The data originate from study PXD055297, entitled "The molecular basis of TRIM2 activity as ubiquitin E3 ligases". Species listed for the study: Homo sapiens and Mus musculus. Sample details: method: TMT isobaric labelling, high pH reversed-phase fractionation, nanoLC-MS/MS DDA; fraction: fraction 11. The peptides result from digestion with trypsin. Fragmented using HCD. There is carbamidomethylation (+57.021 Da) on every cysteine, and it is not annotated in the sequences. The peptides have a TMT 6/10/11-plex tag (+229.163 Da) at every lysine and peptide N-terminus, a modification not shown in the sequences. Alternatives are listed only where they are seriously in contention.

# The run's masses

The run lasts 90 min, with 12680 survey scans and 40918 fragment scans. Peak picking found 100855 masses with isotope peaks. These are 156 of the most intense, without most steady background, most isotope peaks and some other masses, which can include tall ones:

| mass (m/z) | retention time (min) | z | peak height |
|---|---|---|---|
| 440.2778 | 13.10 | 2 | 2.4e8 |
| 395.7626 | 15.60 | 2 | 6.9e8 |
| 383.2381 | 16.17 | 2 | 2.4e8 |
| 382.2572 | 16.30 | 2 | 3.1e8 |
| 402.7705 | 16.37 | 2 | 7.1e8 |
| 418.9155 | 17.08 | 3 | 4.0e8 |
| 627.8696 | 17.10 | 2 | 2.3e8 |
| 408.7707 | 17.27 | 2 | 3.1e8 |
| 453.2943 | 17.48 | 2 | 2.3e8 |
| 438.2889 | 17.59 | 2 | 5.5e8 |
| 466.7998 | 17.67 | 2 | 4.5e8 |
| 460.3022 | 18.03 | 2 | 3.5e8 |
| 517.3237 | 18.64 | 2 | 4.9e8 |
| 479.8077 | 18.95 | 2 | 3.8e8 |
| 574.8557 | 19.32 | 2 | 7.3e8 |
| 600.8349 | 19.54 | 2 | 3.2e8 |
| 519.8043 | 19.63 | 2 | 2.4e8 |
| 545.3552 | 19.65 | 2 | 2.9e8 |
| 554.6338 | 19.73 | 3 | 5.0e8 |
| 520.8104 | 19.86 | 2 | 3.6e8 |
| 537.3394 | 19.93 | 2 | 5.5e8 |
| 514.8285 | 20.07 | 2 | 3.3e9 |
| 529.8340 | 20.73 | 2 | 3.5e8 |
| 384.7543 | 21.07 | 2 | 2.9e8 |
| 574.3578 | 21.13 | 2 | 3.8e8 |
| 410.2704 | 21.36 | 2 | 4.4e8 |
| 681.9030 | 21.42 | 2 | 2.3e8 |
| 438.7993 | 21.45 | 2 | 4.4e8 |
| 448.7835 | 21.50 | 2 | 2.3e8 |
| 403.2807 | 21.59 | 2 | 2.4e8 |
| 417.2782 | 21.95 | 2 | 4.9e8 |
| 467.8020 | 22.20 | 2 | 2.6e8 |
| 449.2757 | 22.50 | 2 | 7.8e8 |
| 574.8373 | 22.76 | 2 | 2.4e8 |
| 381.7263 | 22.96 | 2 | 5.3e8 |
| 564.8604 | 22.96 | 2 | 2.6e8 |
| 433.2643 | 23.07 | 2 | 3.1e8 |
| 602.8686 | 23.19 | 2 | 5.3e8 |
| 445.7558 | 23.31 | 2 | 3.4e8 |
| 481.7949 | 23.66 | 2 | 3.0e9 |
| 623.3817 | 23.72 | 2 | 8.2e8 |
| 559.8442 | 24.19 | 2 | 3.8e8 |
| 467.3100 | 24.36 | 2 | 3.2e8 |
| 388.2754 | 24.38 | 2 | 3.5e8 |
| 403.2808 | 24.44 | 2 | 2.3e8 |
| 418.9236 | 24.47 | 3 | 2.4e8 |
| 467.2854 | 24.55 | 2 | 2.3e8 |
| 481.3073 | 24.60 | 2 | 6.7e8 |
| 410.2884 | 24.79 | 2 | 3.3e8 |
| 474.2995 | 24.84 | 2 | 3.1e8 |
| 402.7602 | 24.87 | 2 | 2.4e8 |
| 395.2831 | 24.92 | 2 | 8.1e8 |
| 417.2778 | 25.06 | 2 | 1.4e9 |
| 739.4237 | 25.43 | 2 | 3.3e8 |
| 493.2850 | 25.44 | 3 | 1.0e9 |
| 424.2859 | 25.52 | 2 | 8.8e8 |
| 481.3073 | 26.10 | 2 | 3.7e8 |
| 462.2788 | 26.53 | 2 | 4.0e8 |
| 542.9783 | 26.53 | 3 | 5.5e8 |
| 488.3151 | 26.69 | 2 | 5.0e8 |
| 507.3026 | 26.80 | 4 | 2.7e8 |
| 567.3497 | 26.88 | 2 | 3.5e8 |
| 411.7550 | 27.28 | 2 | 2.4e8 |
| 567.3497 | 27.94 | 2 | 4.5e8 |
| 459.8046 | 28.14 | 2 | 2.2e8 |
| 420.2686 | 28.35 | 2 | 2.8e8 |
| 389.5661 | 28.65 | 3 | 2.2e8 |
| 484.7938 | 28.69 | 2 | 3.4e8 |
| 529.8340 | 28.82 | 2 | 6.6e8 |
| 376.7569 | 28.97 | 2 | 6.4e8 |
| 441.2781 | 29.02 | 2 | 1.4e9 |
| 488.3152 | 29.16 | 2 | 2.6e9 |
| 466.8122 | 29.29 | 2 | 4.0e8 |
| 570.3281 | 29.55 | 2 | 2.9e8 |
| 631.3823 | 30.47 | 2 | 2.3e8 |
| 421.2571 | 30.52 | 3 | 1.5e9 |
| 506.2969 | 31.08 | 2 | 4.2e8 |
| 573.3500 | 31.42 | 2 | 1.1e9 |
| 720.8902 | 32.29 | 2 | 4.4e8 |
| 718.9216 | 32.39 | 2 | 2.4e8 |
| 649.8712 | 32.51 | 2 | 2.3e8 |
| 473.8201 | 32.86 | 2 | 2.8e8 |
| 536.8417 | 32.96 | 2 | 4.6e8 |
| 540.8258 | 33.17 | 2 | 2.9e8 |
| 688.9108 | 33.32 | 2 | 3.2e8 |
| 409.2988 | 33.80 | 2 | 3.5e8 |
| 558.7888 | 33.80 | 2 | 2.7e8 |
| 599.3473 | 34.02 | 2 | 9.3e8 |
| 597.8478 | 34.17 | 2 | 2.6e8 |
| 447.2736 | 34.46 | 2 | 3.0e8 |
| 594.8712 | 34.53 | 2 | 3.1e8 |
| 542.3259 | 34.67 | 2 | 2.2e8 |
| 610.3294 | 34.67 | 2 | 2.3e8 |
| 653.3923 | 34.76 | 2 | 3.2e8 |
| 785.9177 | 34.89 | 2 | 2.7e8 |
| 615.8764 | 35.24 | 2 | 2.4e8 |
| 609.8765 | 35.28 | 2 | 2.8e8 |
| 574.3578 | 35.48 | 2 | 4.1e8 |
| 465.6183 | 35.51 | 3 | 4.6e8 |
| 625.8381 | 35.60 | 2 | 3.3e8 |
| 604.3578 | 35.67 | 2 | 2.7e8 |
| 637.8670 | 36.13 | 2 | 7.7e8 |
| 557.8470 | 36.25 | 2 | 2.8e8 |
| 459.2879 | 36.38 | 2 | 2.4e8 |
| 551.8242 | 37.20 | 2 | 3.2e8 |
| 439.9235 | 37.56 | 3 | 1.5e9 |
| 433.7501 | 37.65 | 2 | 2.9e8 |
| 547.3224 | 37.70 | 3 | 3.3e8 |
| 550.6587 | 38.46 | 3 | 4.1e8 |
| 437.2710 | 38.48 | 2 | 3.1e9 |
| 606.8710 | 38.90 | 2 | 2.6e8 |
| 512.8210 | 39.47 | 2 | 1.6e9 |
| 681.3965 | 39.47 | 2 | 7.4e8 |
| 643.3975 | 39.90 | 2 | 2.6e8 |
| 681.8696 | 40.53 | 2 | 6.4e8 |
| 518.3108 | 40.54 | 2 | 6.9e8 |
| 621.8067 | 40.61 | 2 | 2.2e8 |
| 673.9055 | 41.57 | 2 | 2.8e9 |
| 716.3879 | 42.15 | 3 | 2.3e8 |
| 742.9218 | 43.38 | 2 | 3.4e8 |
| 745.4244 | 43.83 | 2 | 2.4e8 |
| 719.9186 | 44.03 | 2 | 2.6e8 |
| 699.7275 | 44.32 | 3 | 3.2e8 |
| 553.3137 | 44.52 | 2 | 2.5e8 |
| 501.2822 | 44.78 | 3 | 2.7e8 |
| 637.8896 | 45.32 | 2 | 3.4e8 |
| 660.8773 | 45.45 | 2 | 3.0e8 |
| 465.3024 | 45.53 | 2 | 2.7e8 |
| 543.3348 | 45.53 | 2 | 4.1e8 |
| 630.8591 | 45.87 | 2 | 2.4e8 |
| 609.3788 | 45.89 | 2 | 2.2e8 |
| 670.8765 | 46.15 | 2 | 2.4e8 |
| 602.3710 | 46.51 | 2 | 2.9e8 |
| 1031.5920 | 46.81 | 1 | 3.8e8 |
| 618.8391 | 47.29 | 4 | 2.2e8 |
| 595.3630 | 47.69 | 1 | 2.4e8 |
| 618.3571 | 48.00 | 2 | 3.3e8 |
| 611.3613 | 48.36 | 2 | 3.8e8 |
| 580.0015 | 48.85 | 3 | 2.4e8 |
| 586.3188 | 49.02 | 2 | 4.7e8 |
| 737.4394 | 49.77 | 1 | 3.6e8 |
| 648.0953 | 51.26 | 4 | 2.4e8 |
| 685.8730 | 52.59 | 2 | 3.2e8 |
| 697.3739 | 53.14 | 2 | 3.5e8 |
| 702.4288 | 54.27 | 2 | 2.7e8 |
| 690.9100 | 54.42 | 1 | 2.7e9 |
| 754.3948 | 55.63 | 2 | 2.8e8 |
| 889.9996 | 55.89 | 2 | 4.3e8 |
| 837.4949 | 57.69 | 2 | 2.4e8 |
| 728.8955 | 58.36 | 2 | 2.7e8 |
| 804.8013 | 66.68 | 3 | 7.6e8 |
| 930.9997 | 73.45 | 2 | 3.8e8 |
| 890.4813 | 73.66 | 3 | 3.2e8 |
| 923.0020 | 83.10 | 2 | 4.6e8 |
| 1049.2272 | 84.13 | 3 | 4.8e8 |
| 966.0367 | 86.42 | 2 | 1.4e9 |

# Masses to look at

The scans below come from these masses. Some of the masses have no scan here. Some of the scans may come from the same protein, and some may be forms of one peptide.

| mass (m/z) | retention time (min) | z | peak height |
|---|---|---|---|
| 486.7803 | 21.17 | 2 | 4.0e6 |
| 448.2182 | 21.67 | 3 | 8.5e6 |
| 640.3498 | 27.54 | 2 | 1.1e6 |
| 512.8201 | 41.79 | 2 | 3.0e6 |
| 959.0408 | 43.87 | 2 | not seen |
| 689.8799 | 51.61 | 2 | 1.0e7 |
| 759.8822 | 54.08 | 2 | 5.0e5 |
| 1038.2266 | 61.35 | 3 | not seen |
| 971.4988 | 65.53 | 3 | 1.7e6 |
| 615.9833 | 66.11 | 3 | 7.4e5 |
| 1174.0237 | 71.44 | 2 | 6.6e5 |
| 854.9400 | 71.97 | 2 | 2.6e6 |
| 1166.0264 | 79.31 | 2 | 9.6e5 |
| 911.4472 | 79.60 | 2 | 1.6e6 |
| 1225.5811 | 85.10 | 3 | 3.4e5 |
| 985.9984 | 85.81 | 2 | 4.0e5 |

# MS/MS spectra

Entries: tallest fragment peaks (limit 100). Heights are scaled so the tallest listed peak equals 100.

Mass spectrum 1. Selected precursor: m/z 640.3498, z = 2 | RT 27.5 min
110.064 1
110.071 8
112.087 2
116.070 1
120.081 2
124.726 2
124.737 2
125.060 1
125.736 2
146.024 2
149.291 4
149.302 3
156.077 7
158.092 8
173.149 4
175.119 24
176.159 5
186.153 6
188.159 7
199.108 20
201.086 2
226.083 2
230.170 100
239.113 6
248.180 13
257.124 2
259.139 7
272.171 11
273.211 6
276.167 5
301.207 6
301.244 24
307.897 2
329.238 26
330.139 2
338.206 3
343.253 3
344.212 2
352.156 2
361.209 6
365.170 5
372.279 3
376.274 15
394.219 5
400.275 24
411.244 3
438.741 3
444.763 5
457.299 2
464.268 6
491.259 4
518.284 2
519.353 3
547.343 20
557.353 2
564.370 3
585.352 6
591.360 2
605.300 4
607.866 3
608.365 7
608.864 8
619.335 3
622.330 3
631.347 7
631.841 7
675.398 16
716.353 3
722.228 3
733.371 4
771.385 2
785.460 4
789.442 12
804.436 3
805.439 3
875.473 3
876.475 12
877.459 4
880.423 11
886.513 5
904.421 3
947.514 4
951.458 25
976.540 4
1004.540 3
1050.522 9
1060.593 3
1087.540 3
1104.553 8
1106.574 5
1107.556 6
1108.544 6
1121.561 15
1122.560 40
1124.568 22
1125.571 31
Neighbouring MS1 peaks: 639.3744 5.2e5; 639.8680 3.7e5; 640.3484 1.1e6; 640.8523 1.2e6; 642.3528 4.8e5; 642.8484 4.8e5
Assignments: 230.170 cleaved tag; 329.238 b1; 951.458 y8; 301.244 a1; 400.275 b2; 175.119 y1; 547.343 b3; 675.398 b4; 876.475 b6; 789.442 b5; 880.423 y7; 158.092 y1-NH3; 259.139 y2-NH3; 631.347 prec-H2O++; 631.841 prec-NH3++; 276.167 y2; 491.259 y4; 605.300 y5; 976.540 a7; 1004.540 b7; 372.279 a2; 519.353 a3; 330.139 int(QNS); 120.081 imm(F); 112.087 imm(R-NH3)
First choice: VAFQNSQTR
Chance of being right: 0.99
Alternative assignments: -

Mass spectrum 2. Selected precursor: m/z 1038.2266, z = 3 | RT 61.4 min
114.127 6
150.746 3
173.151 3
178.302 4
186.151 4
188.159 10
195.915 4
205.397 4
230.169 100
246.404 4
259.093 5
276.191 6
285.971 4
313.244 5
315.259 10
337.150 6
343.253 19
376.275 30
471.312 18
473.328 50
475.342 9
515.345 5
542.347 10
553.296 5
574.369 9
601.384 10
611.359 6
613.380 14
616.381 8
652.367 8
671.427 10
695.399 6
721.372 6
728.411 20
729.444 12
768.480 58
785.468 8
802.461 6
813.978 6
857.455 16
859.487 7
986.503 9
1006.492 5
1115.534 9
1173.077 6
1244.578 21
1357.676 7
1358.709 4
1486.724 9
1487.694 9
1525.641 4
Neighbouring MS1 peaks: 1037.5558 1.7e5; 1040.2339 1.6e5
Assignments: 230.169 cleaved tag; 768.480 y5; 473.328 y2; 376.275 y1; 1244.578 b9; 728.411 b5; 343.253 b1; 471.312 b2; 857.455 b6; 613.380 b4; 542.347 b3; 315.259 a1; 671.427 y4; 574.369 y3; 1486.724 b11; 986.503 b7; 1115.534 b8; 785.468 y10++; 1357.676 b10; 813.978 y11++; 802.461 int(PPSYK); 259.093 int(EE)
First choice: LQAADEEEELEGPPSYKPPTPK
Chance of being right: 0.99
Alternative assignments: -

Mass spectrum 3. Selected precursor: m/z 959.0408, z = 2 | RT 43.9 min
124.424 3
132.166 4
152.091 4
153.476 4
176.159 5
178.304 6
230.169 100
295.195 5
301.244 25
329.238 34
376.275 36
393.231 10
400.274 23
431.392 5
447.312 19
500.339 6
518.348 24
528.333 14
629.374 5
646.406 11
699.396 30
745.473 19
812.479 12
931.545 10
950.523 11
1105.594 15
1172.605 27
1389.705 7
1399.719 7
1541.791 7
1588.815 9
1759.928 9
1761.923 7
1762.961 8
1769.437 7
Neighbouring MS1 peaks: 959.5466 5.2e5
Assignments: 230.169 cleaved tag; 376.275 y1; 329.238 b1; 699.396 b5; 1172.605 b10; 301.244 a1; 518.348 y3; 400.274 b2; 745.473 y5; 447.312 y2; 1105.594 y9; 528.333 b3; 812.479 b6; 646.406 y4; 950.523 prec-NH3++; 931.545 y7; 500.339 a3; 629.374 y4-NH3
First choice: VAQGNLSSADVQAAK
Chance of being right: 0.99
Alternative assignments: -

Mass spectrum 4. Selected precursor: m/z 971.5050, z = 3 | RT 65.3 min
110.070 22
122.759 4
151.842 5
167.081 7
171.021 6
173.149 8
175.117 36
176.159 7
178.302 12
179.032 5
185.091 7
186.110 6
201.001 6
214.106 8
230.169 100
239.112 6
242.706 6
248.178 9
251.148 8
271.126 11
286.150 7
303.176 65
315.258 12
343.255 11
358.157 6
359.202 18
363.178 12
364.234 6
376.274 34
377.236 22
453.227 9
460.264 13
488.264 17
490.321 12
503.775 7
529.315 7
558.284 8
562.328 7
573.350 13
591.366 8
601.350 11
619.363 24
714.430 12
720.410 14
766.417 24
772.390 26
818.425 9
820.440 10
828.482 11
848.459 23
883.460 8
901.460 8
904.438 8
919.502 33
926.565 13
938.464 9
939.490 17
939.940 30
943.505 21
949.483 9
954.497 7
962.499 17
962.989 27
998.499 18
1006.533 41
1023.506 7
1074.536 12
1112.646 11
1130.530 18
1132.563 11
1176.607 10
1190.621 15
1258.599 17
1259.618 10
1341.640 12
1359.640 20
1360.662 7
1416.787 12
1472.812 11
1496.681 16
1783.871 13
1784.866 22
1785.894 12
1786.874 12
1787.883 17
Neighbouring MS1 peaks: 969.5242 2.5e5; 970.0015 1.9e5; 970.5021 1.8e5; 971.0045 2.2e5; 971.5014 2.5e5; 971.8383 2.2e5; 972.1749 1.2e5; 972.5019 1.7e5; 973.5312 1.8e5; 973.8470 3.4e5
Assignments: 230.169 cleaved tag; 303.176 y2; 1006.533 b7; 175.117 y1; 919.502 b6; 772.390 y7; 619.363 b3; 848.459 b5; 377.236 b1; 110.070 imm(H); 1359.640 y12; 1130.530 y10; 1258.599 y11; 1496.681 y13; 1190.621 b9; 720.410 b4; 490.321 b2; 1416.787 b11; 1341.640 y12-H2O; 601.350 b3-H2O; 1259.618 y23-H2O++; 591.366 a3; 883.460 b14-NH3++; 1360.662 b23-H2O++; 286.150 y2-NH3; 364.234 int(ILH)
First choice: FIETQASPSILHTQTQEGPLSDQR
Chance of being right: 0.99
Alternative assignments: -

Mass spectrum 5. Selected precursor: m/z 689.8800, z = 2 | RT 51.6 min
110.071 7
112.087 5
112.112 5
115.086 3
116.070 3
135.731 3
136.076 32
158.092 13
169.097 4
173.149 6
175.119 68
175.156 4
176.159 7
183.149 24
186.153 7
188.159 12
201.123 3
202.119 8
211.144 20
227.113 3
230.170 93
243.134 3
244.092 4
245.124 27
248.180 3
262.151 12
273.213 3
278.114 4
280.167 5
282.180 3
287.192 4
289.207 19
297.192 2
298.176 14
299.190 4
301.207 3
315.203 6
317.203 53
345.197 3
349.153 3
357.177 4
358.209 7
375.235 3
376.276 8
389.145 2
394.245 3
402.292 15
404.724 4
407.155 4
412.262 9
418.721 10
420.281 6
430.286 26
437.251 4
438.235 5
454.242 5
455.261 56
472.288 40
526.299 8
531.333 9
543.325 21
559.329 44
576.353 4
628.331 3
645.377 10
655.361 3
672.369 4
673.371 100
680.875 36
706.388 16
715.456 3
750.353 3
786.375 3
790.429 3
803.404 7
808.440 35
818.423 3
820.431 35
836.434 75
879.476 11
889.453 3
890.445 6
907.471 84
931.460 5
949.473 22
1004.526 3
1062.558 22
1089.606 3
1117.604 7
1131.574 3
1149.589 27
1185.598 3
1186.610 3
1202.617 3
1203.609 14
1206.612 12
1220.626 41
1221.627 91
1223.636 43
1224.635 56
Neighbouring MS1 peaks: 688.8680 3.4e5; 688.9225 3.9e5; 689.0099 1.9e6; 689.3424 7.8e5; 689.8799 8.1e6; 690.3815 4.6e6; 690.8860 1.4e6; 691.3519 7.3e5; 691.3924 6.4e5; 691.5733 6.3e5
Assignments: 673.371 b4; 230.170 cleaved tag; 907.471 b6; 836.434 b5; 175.119 y1; 455.261 y4-NH3; 317.203 b1; 559.329 b3; 472.288 y4; 680.875 prec-H2O++; 820.431 y7; 808.440 a5; 136.076 imm(Y); 245.124 y2-NH3; 430.286 b2; 183.149 int(PL-CO); 949.473 y8; 1062.558 y9; 543.325 y5; 211.144 int(PL); 289.207 a1; 706.388 y6; 402.292 a2; 298.176 int(PLS); 158.092 y1-NH3; 262.151 y2; 879.476 a6; 645.377 a4; 531.333 a3; 526.299 y5-NH3; 803.404 y7-NH3; 358.209 y3-NH3; 1117.604 b8; 890.445 b6-NH3; 280.167 int(PLS-H2O); 112.087 imm(R-NH3); 931.460 y8-H2O; 244.092 int(EN); 357.177 int(LEN); 407.155 int(ENY); 278.114 int(NY); 169.097 int(AP); 201.123 int(LS); 655.361 b4-H2O; 1004.526 b7; 282.180 int(APL); 349.153 int(NYA); 818.423 b5-H2O; 889.453 b6-H2O; 375.235 y3; 243.134 int(LE); 389.145 int(ENY-H2O)
First choice: SLENYAPLSR
Chance of being right: 0.99
Alternative assignments: -

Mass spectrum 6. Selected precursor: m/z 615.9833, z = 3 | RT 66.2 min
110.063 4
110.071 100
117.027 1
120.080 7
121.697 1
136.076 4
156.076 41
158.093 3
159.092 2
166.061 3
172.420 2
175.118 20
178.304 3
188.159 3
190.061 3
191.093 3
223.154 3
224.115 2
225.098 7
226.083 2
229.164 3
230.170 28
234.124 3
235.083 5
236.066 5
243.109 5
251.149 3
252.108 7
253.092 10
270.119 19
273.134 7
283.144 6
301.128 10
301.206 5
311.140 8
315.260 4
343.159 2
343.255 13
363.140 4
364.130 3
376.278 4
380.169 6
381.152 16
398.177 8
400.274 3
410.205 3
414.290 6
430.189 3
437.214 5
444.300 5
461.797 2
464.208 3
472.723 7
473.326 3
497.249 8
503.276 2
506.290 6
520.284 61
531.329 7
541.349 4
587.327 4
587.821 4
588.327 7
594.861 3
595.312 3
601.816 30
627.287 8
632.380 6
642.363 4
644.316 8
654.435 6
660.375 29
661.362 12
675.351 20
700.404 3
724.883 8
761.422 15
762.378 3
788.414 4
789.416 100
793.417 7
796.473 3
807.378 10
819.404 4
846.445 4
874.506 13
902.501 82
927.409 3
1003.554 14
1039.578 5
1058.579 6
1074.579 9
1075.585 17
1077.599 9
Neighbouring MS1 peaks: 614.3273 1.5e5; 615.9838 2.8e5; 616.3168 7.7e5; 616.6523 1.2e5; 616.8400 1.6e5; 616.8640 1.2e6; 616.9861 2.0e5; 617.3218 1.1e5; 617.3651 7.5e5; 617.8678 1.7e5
Assignments: 110.071 imm(H); 789.416 b5; 902.501 b6; 520.284 b7++; 156.076 y1; 601.816 b8++; 660.375 b4; 230.170 cleaved tag; 675.351 b9++; 270.119 y2; 381.152 y3-NH3; 761.422 a5; 874.506 a6; 343.255 b1; 807.378 y6; 301.128 int(HY); 253.092 y2-NH3; 644.316 y5; 724.883 b10++; 398.177 y3; 627.287 y5-NH3; 497.249 y4; 311.140 int(YF); 531.329 b3; 273.134 int(HY-CO); 120.080 imm(F); 252.108 y2-H2O; 472.723 y7++; 283.144 int(YF-CO); 380.169 y3-H2O; 632.380 a4; 243.109 int(QN); 444.300 b2; 136.076 imm(Y); 642.363 b4-H2O; 315.260 a1; 410.205 int(YFV); 927.409 y7-NH3; 251.149 int(LH); 464.208 y7-NH3++; 223.154 int(LH-CO)
First choice: ITSEELHYFVQNH
Chance of being right: 0.99
Alternative assignments: -

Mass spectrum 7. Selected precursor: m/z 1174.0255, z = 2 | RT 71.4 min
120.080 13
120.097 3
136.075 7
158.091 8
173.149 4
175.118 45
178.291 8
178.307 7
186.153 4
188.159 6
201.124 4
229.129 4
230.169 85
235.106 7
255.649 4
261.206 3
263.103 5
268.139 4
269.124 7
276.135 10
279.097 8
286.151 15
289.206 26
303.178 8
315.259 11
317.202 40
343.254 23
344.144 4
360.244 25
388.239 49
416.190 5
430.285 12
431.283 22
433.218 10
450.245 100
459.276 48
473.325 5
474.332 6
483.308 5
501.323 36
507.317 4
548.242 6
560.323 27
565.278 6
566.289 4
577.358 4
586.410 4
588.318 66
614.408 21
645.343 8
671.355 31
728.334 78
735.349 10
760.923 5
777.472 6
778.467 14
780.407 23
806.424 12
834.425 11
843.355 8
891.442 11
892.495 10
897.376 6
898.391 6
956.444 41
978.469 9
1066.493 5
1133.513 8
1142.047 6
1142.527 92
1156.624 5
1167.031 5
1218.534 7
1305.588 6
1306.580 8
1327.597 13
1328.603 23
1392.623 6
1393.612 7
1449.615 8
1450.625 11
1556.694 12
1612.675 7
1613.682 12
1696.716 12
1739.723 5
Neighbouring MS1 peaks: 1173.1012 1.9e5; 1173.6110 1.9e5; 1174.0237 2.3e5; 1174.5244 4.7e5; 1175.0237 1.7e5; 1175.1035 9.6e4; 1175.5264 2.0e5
Assignments: 450.245 y3; 230.169 cleaved tag; 728.334 y5; 588.318 b4; 388.239 b2; 459.276 b3; 175.118 y1; 956.444 y7; 317.202 b1; 671.355 b5-CH4SO; 560.323 a4; 289.206 a1; 360.244 a2; 431.283 a3; 286.151 y2-NH3; 120.080 imm(F); 1327.597 b11-CH4SO; 1613.682 y13 isotope; 891.442 b7-CH4SO; 1450.625 y12 isotope; 433.218 y3-NH3; 276.135 int(FQ); 735.349 b5; 978.469 b8-CH4SO; 1449.615 y12; 303.178 y2; 158.091 y1-NH3; 1306.580 y10 isotope; 279.097 int(DY); 843.355 y6; 1612.675 y13; 235.106 int(SF); 1218.534 y9; 136.075 imm(Y); 1305.588 y10; 1392.623 y11; 565.278 y4; 548.242 y4-NH3; 263.103 int(FD); 344.144 int(DLD)
First choice: SAAEM(ox)YGSSFDLDYDFQR
Chance of being right: 0.99
Alternative assignments: -

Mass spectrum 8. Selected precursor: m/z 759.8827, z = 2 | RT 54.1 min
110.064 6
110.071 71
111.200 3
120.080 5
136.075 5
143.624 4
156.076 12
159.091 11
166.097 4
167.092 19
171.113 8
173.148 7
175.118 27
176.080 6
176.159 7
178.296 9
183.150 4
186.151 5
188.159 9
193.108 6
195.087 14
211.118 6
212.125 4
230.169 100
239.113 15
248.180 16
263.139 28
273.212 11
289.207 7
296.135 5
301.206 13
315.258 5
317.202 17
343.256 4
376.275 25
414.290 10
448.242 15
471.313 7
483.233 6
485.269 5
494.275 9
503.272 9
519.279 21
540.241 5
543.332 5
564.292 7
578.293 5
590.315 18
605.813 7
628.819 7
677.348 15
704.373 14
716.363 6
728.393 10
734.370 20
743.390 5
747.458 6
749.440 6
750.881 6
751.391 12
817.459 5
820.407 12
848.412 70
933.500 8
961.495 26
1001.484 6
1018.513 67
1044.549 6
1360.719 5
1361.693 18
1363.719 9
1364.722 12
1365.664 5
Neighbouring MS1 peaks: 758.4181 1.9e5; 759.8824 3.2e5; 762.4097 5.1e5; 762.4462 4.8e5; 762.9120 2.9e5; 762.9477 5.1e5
Assignments: 230.169 cleaved tag; 110.071 imm(H); 848.412 b7; 1018.513 b9; 263.139 y2; 961.495 b8; 519.279 b3; 734.370 b6; 167.092 int(GH-CO); 590.315 b4; 317.202 b1; 677.348 b5; 239.113 int(HT); 448.242 b2; 195.087 int(GH); 171.113 int(LG); 933.500 a8; 628.819 b11++; 289.207 a1; 1001.484 b9-NH3; 483.233 y4-H2O; 750.881 prec-H2O++; 716.363 b6-H2O; 211.118 int(HT-CO); 578.293 b10++; 120.080 imm(F); 296.135 int(GHT)
First choice: SMAASGNLGHTPF
Chance of being right: 0.99
Alternative assignments: -

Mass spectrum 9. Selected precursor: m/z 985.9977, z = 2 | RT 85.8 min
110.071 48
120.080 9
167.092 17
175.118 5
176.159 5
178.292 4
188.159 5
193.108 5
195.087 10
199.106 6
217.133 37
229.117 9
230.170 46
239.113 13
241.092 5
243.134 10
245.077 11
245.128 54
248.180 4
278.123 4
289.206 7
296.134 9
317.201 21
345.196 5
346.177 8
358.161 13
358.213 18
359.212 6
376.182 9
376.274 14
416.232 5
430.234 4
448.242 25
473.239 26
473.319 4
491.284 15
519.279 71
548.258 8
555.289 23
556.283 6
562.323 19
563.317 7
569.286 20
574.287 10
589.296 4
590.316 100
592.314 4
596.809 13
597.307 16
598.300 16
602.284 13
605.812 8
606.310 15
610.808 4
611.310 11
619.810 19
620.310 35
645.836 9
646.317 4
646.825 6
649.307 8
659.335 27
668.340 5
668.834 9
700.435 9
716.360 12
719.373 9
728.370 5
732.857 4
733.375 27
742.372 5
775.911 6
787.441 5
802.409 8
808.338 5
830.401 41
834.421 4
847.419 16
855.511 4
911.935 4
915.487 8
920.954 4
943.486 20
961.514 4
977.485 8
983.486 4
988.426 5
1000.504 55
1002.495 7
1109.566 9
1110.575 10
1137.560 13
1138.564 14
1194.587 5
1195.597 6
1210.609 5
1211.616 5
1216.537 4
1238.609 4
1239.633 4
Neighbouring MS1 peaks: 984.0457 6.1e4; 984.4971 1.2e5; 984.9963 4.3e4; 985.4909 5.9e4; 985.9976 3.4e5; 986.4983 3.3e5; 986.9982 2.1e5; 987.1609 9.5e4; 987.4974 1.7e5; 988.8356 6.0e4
Relative to scan 8, this peptide measures about 452.23 Da heavier. Shared peaks include that scan's b1, b2, b3 and b4.
Assignments: 590.316 b4; 519.279 b3; 1000.504 b9; 245.128 int(PF); 110.071 imm(H); 230.170 cleaved tag; 830.401 b7; 217.133 int(PF-CO); 733.375 y6; 659.335 b5; 473.239 int(PFLD); 448.242 b2; 317.201 b1; 943.486 b8; 569.286 b10++; 619.810 b11++; 562.323 a4; 358.213 int(PFL); 167.092 int(GH-CO); 847.419 b15-NH3++; 491.284 a3; 1138.564 b10 isotope; 1137.560 b10; 239.113 int(HT); 602.284 int(PFLDE); 358.161 y3-H2O; 716.360 b6; 245.077 int(DE); 1110.575 a10 isotope; 195.087 int(GH); 243.134 y2-H2O; 296.134 int(GHT); 120.080 imm(F); 229.117 int(LD); 1109.566 a10; 977.485 prec-NH3++; 802.409 a7; 346.177 int(TPF); 915.487 a8; 289.206 a1; 199.106 int(TP); 241.092 int(S(-h2o)GN); 668.340 b12++; 1238.609 b11; 430.234 b2-H2O; 610.808 b11-H2O++; 983.486 b9-NH3; 911.935 b16-NH3++; 834.421 y7; 278.123 int(GHT-H2O)
First choice: SMAAS(-h2o)GNLGHTPFLDEL
Chance of being right: 0.90
Alternative assignments: -

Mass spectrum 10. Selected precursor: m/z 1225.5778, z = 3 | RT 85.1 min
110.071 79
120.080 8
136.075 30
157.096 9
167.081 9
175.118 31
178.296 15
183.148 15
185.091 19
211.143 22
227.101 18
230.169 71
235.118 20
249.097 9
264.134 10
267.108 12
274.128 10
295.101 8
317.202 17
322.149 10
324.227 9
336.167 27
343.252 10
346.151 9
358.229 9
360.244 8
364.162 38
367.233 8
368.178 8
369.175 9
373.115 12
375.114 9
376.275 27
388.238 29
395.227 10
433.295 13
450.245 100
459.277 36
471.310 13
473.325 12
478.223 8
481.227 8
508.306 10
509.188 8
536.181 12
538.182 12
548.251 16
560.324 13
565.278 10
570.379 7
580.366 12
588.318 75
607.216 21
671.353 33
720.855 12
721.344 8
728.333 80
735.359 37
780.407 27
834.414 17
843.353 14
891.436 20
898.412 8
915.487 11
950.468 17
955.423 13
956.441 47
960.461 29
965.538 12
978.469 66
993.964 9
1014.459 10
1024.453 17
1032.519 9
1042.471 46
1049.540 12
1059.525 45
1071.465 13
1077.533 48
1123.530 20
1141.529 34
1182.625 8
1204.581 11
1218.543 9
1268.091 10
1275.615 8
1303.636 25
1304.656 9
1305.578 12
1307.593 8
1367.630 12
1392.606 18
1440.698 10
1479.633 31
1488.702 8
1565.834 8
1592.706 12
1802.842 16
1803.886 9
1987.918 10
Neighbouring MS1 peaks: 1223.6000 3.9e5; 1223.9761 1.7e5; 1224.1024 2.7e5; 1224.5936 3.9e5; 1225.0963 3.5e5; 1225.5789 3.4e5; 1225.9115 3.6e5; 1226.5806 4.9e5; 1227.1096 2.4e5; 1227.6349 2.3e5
Assignments: 450.245 y3; 728.333 y5; 110.071 imm(H); 588.318 b4; 230.169 cleaved tag; 978.469 b8-CH4SO; 1077.533 b9-CH4SO; 956.441 y7; 1042.471 b8; 364.162 int(PEH); 735.359 b5; 459.277 b3; 1141.529 b9; 671.353 b5-CH4SO; 1479.633 y12; 175.118 y1; 136.075 imm(Y); 388.238 b2; 1303.636 b11-CH4SO; 211.143 int(PL); 235.118 int(HP); 1123.530 b9-H2O; 891.436 b7-CH4SO; 185.091 int(PS); 1392.606 y11; 227.101 int(PE); 317.202 b1; 1024.453 b8-H2O; 834.414 b6-CH4SO; 548.251 y4-NH3; 1802.842 y15; 183.148 int(PL-CO); 843.353 y6; 1071.465 y8; 955.423 b7; 560.324 a4; 1367.630 b11; 1305.578 y10; 1592.706 y13; 267.108 int(EH); 1440.698 b12-CH4SO; 565.278 y4; 395.227 int(PSPL); 322.149 int(HPS); 346.151 int(PEH-H2O); 1218.543 y9; 249.097 int(EH-H2O); 369.175 int(PSPS); 324.227 int(PLL); 167.081 int(PS-H2O); 993.964 y17++; 157.096 int(PS-CO); 360.244 a2; 898.412 b6; 120.080 imm(F)
First choice: SAAEM(ox)YGSVPEHPSPSPLLSSSFDLDYDFQR
Chance of being right: 0.99
Alternative assignments: -

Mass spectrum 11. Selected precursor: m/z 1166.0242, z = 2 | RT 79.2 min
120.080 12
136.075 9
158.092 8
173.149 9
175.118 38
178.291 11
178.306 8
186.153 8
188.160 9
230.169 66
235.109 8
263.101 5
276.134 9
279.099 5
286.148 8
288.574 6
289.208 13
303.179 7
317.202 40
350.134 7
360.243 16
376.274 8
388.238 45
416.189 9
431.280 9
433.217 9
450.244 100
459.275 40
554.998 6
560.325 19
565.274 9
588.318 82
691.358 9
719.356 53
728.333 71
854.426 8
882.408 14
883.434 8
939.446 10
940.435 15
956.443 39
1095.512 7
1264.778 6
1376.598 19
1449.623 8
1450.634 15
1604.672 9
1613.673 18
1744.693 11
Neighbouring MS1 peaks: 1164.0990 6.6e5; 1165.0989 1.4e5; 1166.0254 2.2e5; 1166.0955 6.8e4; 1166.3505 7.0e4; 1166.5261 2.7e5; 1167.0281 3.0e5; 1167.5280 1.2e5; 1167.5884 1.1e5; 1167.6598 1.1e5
Compared with scan 7, the neutral mass is about 16.00 Da lighter. Shared peaks include that scan's b4, y1, y2, y3, y4, y5, y7 and y12. Moved by the same mass: scan 7's b5 to 719.356.
Assignments: 450.244 y3; 588.318 b4; 728.333 y5; 230.169 cleaved tag; 719.356 b5; 388.238 b2; 459.275 b3; 317.202 b1; 956.443 y7; 175.118 y1; 560.325 a4; 360.243 a2; 289.208 a1; 120.080 imm(F); 939.446 b7; 565.274 y4; 136.075 imm(Y); 276.134 int(FQ); 433.217 y3-NH3; 431.280 a3; 691.358 a5; 286.148 y2-NH3; 1449.623 y12; 158.092 y1-NH3; 235.109 int(SF); 303.179 y2; 350.134 int(SFD); 279.099 int(DY); 263.101 int(FD)
First choice: SAAEMYGSSFDLDYDFQR
Chance of being right: 0.99
Alternative assignments: -

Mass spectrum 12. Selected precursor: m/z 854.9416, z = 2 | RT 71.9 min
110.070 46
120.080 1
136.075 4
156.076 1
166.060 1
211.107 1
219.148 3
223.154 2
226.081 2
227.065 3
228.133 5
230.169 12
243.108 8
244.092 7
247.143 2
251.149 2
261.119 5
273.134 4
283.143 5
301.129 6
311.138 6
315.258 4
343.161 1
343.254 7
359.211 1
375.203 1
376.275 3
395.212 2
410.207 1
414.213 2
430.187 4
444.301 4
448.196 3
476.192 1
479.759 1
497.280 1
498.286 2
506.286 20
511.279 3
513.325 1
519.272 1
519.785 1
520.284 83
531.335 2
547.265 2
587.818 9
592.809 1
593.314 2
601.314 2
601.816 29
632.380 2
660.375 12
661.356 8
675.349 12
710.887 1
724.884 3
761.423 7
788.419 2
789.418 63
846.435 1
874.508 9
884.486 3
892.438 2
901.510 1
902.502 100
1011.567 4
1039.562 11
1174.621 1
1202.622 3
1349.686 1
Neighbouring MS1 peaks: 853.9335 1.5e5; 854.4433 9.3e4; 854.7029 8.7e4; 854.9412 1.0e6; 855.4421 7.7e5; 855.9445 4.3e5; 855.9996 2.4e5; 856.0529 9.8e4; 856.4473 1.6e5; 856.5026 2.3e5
Against scan 6, this peptide measures about 137.06 Da lighter. Recurring here: scan 6's b3, b4, b5, b6, b7++, b8++, b9++ and b10++. Shifted by that mass: that scan's y3 to 261.119 (y2 here).
Assignments: 902.502 b6; 520.284 b7++; 789.418 b5; 110.070 imm(H); 601.816 b8++; 675.349 b9++; 230.169 cleaved tag; 660.375 b4; 1039.562 b7; 874.508 a6; 243.108 y2-H2O; 343.254 b1; 761.423 a5; 244.092 y2-NH3; 301.129 int(HY); 311.138 int(YF); 228.133 int(VQ); 261.119 y2; 283.143 int(YF-CO); 1011.567 a7; 136.075 imm(Y); 315.258 a1; 444.301 b2; 273.134 int(HY-CO); 884.486 b6-H2O; 511.279 b7-H2O++; 724.884 b10++; 219.148 int(FV-CO); 448.196 int(HYF); 1202.622 b8; 632.380 a4; 531.335 b3; 223.154 int(LH-CO); 414.213 int(LHY); 251.149 int(LH); 547.265 int(HYFV); 247.143 int(FV); 120.080 imm(F); 1174.621 a8; 343.161 y3-NH3; 513.325 b3-H2O; 592.809 b8-H2O++; 375.203 int(FVQ); 410.207 int(YFV); 1349.686 b9
First choice: ITSEELHYFVQN
Chance of being right: 0.99
Alternative assignments: -

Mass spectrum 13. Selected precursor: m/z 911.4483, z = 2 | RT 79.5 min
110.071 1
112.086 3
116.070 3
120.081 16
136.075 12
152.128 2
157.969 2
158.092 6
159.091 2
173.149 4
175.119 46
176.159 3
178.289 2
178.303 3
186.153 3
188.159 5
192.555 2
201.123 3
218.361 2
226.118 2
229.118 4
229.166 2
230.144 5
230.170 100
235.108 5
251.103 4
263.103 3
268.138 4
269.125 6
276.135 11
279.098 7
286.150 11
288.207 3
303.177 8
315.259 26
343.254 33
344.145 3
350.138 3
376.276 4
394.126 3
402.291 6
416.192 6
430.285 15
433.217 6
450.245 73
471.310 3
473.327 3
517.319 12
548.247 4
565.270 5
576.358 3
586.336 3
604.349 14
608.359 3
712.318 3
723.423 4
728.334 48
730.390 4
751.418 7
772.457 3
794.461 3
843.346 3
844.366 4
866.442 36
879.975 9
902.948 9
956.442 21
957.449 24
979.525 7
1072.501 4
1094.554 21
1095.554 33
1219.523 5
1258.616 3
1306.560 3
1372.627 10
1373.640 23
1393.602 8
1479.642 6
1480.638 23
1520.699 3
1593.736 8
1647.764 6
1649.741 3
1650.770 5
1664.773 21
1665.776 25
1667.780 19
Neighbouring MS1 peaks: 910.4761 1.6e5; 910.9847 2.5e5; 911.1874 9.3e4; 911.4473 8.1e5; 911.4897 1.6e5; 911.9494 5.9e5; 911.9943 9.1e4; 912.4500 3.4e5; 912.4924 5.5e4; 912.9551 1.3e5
Compared with scan 10, the neutral mass is about 1852.83 Da lighter. Shared peaks include that scan's y1, y3, y4, y5, y7 and y12.
Assignments: 230.170 cleaved tag; 450.245 y3; 728.334 y5; 175.119 y1; 866.442 b6; 343.254 b1; 315.259 a1; 957.449 y7 isotope; 956.442 y7; 1094.554 b8; 120.081 imm(F); 430.285 b2; 604.349 b4; 517.319 b3; 136.075 imm(Y); 286.150 y2-NH3; 276.135 int(FQ); 1372.627 b10; 303.177 y2; 751.418 b5; 279.098 int(DY); 979.525 b7; 158.092 y1-NH3; 433.217 y3-NH3; 1647.764 b12; 1479.642 y12; 402.291 a2; 565.270 y4; 235.108 int(SF); 723.423 a5; 548.247 y4-NH3; 251.103 int(DY-CO); 229.118 int(DL); 344.145 int(DLD); 394.126 int(DYD); 586.336 b4-H2O; 576.358 a4; 201.123 int(DL-CO); 263.103 int(FD); 112.086 imm(R-NH3)
First choice: LSSSFDLDYDFQR
Chance of being right: 0.99
Alternative assignments: -

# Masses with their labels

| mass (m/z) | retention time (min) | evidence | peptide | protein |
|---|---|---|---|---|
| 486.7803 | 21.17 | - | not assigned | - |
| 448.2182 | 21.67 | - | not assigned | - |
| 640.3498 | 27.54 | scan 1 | VAFQNSQTR | Uqcrc2 |
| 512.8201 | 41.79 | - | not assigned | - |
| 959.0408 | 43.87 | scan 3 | VAQGNLSSADVQAAK | Uqcrc2 |
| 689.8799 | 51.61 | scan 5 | SLENYAPLSR | Uqcrc2 |
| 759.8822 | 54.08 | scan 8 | SMAASGNLGHTPF | Uqcrc2 |
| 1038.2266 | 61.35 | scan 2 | LQAADEEEELEGPPSYKPPTPK | Nectin2 |
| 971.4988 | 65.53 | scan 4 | FIETQASPSILHTQTQEGPLSDQR | Prkdc |
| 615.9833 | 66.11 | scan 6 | ITSEELHYFVQNH | Uqcrc2 |
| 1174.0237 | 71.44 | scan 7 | SAAEM(ox)YGSSFDLDYDFQR | a variant or close relative of Hnrnpc |
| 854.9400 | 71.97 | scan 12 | ITSEELHYFVQN | Uqcrc2 |
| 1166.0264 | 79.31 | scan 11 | SAAEMYGSSFDLDYDFQR | a variant or close relative of Hnrnpc |
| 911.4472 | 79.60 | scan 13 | LSSSFDLDYDFQR | Hnrnpc |
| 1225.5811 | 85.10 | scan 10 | SAAEM(ox)YGSVPEHPSPSPLLSSSFDLDYDFQR | Hnrnpc |
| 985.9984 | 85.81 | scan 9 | SMAAS(-h2o)GNLGHTPFLDEL | Uqcrc2 |

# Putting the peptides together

- Scans 1, 3, 5, 6, 8, 9 and 12: 7 peptides of Cytochrome b-c1 complex subunit 2, mitochondrial (Uqcrc2, Q9DB77). These scans cover residues 51-60, 164-172, 200-212, 361-375 and 437-453 of its 453 residues.
- Scans 7, 10, 11 and 13: 3 peptides of Heterogeneous nuclear ribonucleoproteins C1/C2 (Hnrnpc, Q9Z204) or of its close relatives.